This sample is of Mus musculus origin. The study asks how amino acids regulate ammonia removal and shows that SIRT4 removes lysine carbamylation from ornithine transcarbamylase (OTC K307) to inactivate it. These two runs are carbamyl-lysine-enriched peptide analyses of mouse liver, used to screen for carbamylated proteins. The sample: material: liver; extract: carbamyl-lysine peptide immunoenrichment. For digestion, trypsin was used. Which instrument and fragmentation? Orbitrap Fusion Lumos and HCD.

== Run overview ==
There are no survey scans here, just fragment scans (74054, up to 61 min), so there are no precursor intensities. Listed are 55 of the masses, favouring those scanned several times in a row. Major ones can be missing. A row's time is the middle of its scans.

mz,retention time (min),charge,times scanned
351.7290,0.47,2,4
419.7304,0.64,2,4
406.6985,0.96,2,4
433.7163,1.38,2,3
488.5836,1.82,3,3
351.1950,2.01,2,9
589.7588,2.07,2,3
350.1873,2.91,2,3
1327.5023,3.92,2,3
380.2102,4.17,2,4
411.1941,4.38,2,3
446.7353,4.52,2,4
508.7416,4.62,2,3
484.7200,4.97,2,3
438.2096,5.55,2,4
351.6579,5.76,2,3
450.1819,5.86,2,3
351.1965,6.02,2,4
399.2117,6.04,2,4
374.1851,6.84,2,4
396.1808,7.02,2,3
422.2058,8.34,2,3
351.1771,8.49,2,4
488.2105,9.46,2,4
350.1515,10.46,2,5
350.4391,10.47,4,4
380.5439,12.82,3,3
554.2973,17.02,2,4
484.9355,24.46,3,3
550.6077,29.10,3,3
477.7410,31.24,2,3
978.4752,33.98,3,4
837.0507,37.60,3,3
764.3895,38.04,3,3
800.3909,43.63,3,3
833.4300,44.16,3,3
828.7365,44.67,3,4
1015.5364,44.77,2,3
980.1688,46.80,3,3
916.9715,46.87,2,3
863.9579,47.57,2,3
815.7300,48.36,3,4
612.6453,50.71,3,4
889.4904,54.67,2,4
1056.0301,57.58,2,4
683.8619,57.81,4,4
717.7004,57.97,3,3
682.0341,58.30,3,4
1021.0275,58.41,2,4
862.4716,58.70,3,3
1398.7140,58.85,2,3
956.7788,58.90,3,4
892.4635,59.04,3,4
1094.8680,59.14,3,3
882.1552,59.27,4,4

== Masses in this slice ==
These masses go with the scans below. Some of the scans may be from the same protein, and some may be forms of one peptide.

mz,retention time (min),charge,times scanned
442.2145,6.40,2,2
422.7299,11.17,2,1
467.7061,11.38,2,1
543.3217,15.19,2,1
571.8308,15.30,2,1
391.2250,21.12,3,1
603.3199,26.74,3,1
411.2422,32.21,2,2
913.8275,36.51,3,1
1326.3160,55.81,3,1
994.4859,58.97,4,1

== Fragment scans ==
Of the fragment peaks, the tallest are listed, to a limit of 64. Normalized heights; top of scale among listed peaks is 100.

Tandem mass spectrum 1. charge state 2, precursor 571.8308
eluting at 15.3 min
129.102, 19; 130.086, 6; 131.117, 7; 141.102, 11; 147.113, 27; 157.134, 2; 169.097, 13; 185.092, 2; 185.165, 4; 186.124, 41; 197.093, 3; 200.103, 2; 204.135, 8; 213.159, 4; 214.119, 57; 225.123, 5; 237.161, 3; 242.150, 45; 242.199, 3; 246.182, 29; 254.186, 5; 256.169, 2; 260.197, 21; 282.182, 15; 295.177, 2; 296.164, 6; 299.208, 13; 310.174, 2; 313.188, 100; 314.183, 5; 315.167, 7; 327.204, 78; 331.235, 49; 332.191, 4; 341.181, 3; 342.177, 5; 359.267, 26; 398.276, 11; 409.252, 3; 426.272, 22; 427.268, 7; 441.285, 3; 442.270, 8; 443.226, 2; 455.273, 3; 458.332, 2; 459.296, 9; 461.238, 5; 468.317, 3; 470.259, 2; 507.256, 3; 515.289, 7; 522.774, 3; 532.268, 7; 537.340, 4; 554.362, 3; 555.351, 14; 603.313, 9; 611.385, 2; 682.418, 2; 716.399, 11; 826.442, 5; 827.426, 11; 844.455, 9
Match: LK(cam)QLAAEQGK - moderate
Identified fragments: 129.102: y1-H2O+, 130.086: y1-NH3+, 147.113: y1+, 186.124: y2-H2O+, 204.135: y2+, 282.182: b2-NH3+, 299.208: b2+, 313.188: int QLA, 314.183: y3-H2O+, 315.167: y3-NH3+, 332.191: y3+, 409.252: b3-H2O+, 427.268: b3+, 443.226: y4-H2O+, 461.238: y4+, 470.259: b8++, 515.289: y9++, 532.268: y5+, 603.313: y6+, 611.385: b5+, 682.418: b6+, 716.399: y7+, 826.442: y8-H2O+, 827.426: y8-NH3+, 844.455: y8+

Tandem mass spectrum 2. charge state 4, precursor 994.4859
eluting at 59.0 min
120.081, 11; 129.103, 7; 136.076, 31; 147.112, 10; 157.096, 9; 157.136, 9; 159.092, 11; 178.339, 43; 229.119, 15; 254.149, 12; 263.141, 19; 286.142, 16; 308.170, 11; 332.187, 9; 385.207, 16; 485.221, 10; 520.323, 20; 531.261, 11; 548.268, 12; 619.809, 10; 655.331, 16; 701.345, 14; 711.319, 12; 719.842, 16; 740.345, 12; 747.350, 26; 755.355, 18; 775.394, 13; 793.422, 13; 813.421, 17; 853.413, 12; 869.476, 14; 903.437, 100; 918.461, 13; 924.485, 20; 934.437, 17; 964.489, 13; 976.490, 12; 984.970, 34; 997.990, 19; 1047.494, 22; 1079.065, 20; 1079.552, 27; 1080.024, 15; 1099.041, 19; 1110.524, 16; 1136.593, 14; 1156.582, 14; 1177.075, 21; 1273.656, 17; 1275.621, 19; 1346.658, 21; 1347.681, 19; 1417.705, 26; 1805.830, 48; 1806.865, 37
Match: LGHLVSWMGEQAEALGVEVYPGYAAAEVLYHEDGSVK - very strong
Identified fragments: 129.103: y1-H2O+, 136.076: imm Y, 147.112: y1+, 157.096: int GV, 159.092: imm W, 229.119: int VE, 263.141: int VY, 308.170: b3+, 385.207: int AEAL, 520.323: b5+, 619.809: b11++, 655.331: b12++, 711.319: b13-NH3++, 719.842: b13++, 755.355: b14++, 793.422: b7+, 903.437: y17++, 924.485: b8+, 934.437: y8+, 984.970: y18++, 1047.494: y9+, 1099.041: y20++, 1110.524: b10+, 1177.075: y22++, 1275.621: y11+, 1346.658: y12+, 1417.705: y13+

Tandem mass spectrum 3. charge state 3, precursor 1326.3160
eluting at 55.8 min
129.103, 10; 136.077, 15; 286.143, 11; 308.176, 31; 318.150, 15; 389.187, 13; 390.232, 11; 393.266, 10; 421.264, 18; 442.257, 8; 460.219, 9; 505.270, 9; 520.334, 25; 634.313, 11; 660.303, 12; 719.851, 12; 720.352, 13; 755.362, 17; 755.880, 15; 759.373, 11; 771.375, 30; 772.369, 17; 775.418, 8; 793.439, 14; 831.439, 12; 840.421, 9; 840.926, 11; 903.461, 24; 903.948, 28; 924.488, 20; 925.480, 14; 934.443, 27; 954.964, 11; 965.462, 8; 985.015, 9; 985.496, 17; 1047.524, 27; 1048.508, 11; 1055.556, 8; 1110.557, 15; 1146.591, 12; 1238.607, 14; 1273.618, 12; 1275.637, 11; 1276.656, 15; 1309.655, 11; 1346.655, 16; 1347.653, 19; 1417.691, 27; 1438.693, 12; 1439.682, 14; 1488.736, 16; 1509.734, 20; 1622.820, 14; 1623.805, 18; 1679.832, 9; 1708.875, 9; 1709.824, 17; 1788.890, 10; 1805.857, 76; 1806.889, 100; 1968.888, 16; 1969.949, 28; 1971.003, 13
Match: LGHLVSWMGEQAEALGVEVYPGYAAAEVLYHEDGSVK selected as M+2 - very strong
Identified fragments: 129.103: y1-H2O+, 136.077: imm Y, 286.143: int GVE, 308.176: b3+, 318.150: int YPG, 389.187: int PGYA, 390.232: y4+, 393.266: a4+, 421.264: b4+, 505.270: y5+, 520.334: b5+, 634.313: y6+, 719.851: b13++, 720.352: b13++ 13C, 755.362: b14++, 771.375: y7+, 775.418: b7-H2O+, 793.439: b7+, 840.421: b16++, 840.926: b16++ 13C, 903.461: y17++, 924.488: b8+, 934.443: y8+, 1047.524: y9+, 1110.557: b10+, 1146.591: y10+, 1238.607: b11+, 1275.637: y11+, 1309.655: b12+, 1346.655: y12+, 1347.653: y12+ 13C, 1417.691: y13+, 1438.693: b13+, 1488.736: y14+, 1509.734: b14+, 1622.820: b15+, 1679.832: b16+, 1788.890: y17-NH3+, 1805.857: y17+

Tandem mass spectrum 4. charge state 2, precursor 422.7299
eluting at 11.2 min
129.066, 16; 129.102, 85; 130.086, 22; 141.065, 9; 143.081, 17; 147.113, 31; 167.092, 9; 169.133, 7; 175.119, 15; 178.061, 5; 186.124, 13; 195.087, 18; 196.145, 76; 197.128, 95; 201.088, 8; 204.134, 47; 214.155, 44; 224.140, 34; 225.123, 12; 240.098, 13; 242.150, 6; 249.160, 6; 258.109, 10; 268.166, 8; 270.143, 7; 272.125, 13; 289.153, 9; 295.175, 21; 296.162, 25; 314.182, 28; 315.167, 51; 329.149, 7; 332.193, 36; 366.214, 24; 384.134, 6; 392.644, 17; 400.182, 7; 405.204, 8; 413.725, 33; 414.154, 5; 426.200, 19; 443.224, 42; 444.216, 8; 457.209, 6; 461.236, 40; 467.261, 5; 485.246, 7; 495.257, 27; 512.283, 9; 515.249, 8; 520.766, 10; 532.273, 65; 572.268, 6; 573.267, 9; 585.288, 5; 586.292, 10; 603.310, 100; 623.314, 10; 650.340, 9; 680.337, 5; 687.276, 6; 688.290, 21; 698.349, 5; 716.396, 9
Match: QLAAEQGK - very strong
Identified fragments: 129.102: y1-H2O+, 130.086: y1-NH3+, 143.081: int AA, 147.113: y1+, 186.124: y2-H2O+, 201.088: int AE, 204.134: y2+, 214.155: a2+, 224.140: b2-H2O+, 225.123: b2-NH3+, 240.098: int EQ-H2O, 242.150: b2+, 258.109: int EQ, 272.125: int AAE, 295.175: b3-H2O+, 296.162: b3-NH3+, 314.182: y3-H2O+, 315.167: y3-NH3+, 329.149: int AEQ, 332.193: y3+, 366.214: b4-H2O+, 400.182: int AAEQ, 413.725: p-H2O++, 443.224: y4-H2O+, 461.236: y4+, 495.257: b5-H2O+, 515.249: y5-NH3+, 532.273: y5+, 603.310: y6+, 623.314: b6-H2O+, 680.337: b7-H2O+, 698.349: b7+, 716.396: y7+

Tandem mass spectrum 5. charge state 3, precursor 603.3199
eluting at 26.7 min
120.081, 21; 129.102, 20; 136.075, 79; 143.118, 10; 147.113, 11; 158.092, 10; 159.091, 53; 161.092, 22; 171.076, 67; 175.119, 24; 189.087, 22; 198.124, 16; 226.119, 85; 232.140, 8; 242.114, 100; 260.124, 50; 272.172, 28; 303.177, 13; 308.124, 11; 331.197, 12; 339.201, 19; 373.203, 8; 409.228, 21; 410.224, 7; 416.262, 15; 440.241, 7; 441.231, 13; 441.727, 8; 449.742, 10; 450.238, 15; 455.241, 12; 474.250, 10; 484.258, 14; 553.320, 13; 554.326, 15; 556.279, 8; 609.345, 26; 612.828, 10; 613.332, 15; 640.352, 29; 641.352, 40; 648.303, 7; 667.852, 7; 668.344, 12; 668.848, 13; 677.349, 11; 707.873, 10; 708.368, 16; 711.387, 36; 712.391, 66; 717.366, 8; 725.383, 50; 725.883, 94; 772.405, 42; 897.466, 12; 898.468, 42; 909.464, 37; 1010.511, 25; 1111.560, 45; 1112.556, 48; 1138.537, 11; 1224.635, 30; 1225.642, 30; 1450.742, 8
Match: TSAVPQITTHYTVHPR - very strong
Identified fragments: 136.075: imm Y, 158.092: y1-NH3+, 161.092: a2+, 171.076: b2-H2O+, 175.119: y1+, 189.087: b2+, 198.124: int PQ-CO, 226.119: int PQ, 242.114: b3-H2O+, 260.124: b3+, 272.172: y2+, 339.201: int PQI, 409.228: y3+, 455.241: y7++, 556.279: y9++, 609.345: y5+, 612.828: y10++, 667.852: y11-H2O++, 668.344: y11-NH3++, 668.848: y11-NH3++ 13C, 725.383: y12++, 772.405: y6+, 909.464: y7+, 1010.511: y8+, 1111.560: y9+, 1112.556: y9+ 13C, 1224.635: y10+, 1225.642: y10+ 13C

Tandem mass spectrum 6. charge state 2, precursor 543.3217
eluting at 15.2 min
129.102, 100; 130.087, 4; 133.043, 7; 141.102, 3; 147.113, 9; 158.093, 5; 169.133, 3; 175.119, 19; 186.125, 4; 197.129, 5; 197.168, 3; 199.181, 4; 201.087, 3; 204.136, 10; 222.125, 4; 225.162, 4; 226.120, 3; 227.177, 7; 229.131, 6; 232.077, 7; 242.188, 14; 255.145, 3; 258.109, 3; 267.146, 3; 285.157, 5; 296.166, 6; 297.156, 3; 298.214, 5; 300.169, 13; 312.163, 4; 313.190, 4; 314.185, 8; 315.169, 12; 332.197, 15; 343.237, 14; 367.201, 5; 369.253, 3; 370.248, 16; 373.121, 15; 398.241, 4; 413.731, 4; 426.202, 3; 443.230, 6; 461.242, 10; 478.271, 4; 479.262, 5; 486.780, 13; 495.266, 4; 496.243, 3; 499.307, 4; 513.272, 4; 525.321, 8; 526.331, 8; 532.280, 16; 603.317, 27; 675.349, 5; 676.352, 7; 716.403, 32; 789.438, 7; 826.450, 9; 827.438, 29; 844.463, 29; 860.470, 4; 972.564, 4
Against scan 4, this peptide measures about 241.18 Da heavier. Shared peaks include that scan's y1+, y2+, y3+, y4+, y5+, y6+ and y7+.
Match: LKQLAAEQGK - very strong
Identified fragments: 129.102: y1-H2O+, 130.087: y1-NH3+, 147.113: y1+, 186.125: y2-H2O+, 204.136: y2+, 225.162: b2-NH3+, 242.188: b2+, 313.190: int QLA, 314.185: y3-H2O+, 315.169: y3-NH3+, 332.197: y3+, 370.248: b3+, 413.731: y8-H2O++, 443.230: y4-H2O+, 461.242: y4+, 478.271: y9-NH3++, 486.780: y9++, 532.280: y5+, 603.317: y6+, 716.403: y7+, 826.450: y8-H2O+, 827.438: y8-NH3+, 844.463: y8+, 972.564: y9+

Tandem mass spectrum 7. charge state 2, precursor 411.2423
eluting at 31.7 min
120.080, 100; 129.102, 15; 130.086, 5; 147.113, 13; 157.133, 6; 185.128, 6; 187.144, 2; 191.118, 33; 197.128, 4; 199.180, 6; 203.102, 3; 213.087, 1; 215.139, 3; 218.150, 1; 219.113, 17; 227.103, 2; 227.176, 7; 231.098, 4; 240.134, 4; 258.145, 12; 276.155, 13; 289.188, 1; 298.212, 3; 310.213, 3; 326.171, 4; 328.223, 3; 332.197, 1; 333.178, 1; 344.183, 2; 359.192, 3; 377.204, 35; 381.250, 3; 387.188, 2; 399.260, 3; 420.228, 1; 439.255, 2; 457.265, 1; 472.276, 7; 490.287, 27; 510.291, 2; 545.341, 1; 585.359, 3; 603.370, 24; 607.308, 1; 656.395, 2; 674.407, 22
Match: FAILTEK - very strong
Identified fragments: 120.080: imm F, 129.102: y1-H2O+, 130.086: y1-NH3+, 147.113: y1+, 157.133: int AI-CO, 185.128: int AI, 187.144: int LT-CO, 191.118: a2+, 197.128: int LT-H2O, 199.180: int IL-CO, 203.102: int TE-CO, 213.087: int TE-H2O, 215.139: int LT, 219.113: b2+, 227.176: int IL, 231.098: int TE, 258.145: y2-H2O+, 276.155: y2+, 298.212: int AIL, 310.213: int ILT-H2O, 326.171: int LTE-H2O, 328.223: int ILT, 332.197: b3+, 344.183: int LTE, 359.192: y3-H2O+, 377.204: y3+, 399.260: int AILT, 457.265: int ILTE, 472.276: y4-H2O+, 490.287: y4+, 585.359: y5-H2O+, 603.370: y5+, 656.395: y6-H2O+, 674.407: y6+

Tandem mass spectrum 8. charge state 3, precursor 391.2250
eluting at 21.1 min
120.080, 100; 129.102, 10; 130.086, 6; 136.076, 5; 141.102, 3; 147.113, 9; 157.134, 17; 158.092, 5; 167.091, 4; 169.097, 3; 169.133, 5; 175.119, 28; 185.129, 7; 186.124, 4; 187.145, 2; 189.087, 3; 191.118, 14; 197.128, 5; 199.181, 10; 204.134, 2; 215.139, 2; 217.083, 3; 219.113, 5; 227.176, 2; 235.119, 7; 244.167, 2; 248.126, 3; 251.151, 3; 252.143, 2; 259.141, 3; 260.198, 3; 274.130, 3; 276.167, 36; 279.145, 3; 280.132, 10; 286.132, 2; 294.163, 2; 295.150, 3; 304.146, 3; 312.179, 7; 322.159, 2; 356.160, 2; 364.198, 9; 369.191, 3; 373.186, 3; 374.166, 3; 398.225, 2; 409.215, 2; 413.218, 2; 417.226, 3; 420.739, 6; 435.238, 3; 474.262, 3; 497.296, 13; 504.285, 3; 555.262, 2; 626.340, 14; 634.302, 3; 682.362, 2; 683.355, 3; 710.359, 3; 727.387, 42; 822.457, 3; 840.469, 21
Compared with scan 7, the neutral mass is about 350.18 Da heavier. Shared peaks include scan 7's b2+. Moved by the same mass: that scan's y1+ to 497.296 (y3+ here), y2+ to 626.340 (y4+ here), y3+ to 727.387 (y5+ here), y4+ to 840.469 (y6+ here).
Match: FAILTEK(cam)HR - moderate
Identified fragments: 120.080: imm F, 157.134: int AI-CO, 158.092: y1-NH3+, 175.119: y1+, 185.129: int AI, 187.145: int LT-CO, 191.118: a2+, 197.128: int LT-H2O, 199.181: int IL-CO, 215.139: int LT, 219.113: b2+, 227.176: int IL, 295.150: y2-NH3+, 312.179: y2+, 364.198: y5++, 420.739: y6++, 497.296: y3+, 504.285: y8-NH3++, 626.340: y4+, 710.359: y5-NH3+, 727.387: y5+, 822.457: y6-H2O+, 840.469: y6+

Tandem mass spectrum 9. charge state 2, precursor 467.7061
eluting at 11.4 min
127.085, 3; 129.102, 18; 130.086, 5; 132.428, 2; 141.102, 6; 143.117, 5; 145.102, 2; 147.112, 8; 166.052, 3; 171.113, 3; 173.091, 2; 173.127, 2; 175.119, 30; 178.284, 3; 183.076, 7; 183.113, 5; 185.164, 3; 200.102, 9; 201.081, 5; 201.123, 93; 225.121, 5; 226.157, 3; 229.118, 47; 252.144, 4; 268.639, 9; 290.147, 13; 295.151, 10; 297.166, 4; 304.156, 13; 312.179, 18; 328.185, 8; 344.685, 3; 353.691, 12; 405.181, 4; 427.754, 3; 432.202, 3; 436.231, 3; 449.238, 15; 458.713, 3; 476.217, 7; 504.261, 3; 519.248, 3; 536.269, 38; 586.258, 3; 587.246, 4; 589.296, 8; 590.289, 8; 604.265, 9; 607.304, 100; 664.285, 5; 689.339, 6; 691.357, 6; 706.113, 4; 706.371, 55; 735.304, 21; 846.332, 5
Match: AQMQADDR - very strong
Identified fragments: 175.119: y1+, 183.076: b2-NH3+, 200.102: b2+, 290.147: y2+, 405.181: y3+, 476.217: y4+, 586.258: y5-H2O+, 587.246: y5-NH3+, 604.265: y5+, 735.304: y6+, 846.332: y7-NH3+
Probably co-isolated: DLVASHHR (2+), giving 229.118: b2+, 312.179: y2+, 328.185: b3+, 449.238: y3+, 536.269: y4+, 607.304: y5+, 706.371: y6+

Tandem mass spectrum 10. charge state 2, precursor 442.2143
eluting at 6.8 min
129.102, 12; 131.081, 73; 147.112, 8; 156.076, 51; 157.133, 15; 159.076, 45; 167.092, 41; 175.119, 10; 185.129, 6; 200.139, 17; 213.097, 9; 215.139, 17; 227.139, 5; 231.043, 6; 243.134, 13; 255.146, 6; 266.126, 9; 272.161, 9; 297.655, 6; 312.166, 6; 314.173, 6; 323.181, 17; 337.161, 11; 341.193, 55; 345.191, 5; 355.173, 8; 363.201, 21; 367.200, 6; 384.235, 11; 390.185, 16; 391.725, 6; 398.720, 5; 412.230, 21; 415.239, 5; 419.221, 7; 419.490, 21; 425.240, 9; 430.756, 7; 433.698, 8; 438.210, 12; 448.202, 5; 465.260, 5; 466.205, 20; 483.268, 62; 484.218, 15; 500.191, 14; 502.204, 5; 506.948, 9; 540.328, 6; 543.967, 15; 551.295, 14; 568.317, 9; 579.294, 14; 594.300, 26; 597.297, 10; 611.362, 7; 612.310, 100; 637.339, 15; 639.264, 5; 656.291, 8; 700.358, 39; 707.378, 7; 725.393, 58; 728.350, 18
Match: NIRPSC(cam)H - weak
Identified fragments: 156.076: y1+, 200.139: a2+, 384.235: b3+, 433.698: p-NH3++, 500.191: y4+, 551.295: b5-NH3+, 568.317: b5+, 639.264: y5-NH3+, 656.291: y5+, 700.358: a6+, 728.350: b6+

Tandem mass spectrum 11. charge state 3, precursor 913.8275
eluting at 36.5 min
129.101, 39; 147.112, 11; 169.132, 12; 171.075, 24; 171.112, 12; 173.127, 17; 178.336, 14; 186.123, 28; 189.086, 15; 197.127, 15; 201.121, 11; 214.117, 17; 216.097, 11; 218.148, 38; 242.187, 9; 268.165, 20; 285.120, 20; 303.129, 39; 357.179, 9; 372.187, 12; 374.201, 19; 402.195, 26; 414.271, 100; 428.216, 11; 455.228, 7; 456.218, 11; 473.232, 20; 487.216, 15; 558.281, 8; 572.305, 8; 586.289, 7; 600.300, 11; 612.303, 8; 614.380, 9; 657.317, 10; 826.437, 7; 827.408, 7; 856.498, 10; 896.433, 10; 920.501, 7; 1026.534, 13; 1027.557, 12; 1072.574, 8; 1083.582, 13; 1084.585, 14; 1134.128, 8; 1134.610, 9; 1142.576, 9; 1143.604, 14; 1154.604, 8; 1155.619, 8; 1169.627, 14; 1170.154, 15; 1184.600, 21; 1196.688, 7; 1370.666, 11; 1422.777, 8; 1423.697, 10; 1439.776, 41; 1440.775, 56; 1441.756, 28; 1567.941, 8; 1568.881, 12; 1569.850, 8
Match: STNVAVDSGGGLLKPTVASQ(deam)NQSLPVAK - moderate; or STNVAVDSGGGLLKPTVASQN(deam)QSLPVAK - very weak; or STNVAVDSGGGLLKPTVASQNQ(deam)SLPVAK - very weak
Identified fragments (top candidate): 129.101: y1-H2O+, 147.112: y1+, 169.132: int PV-CO, 171.075: b2-H2O+, 171.112: int VA, 186.123: int NV-CO, 189.086: b2+, 197.127: int PV, 201.121: y2-NH3+, 214.117: int NV, 216.097: int TN, 218.148: y2+, 242.187: int LK, 268.165: int PVA, 285.120: b3-H2O+, 303.129: b3+, 374.201: a4+, 402.195: b4+, 414.271: y4+, 455.228: b5-H2O+, 473.232: b5+, 572.305: b6+, 614.380: y6+, 856.498: y8+, 1072.574: y10+, 1084.585: y22++, 1134.128: y23++, 1143.604: y11+, 1154.604: b24-H2O++, 1169.627: y24++, 1422.777: y14-H2O+, 1440.775: y14+, 1568.881: y15+

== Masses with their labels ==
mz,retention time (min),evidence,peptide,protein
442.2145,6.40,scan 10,NIRPSC(cam)H (uncertain),"Etfdh, if the peptide is right"
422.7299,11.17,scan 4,QLAAEQGK,Etfdh
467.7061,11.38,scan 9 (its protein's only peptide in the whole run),AQMQADDR,Ube4b (rests on one peptide)
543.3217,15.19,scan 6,LKQLAAEQGK,Etfdh
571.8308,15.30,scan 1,LK(cam)QLAAEQGK (uncertain),"Etfdh, if the peptide is right"
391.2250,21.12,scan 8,FAILTEK(cam)HR (uncertain),"Etfdh, if the peptide is right"
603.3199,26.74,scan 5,TSAVPQITTHYTVHPR,Etfdh
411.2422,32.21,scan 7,FAILTEK,Etfdh
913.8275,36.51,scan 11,STNVAVDSGGGLLKPTVASQ(deam)NQSLPVAK (site uncertain),a variant or close relative of Picalm
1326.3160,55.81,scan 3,LGHLVSWMGEQAEALGVEVYPGYAAAEVLYHEDGSVK selected as M+2,Etfdh
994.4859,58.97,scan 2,LGHLVSWMGEQAEALGVEVYPGYAAAEVLYHEDGSVK,Etfdh

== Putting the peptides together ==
- Scans 2, 3, 4, 5, 6 and 7: 5 peptides of Electron transfer flavoprotein-ubiquinone oxidoreductase, mitochondrial (Etfdh, Q921G7). These scans cover residues 35-50, 86-95, 146-152 and 175-211 of its 616 residues. Scans 1, 8 and 10 may belong here too.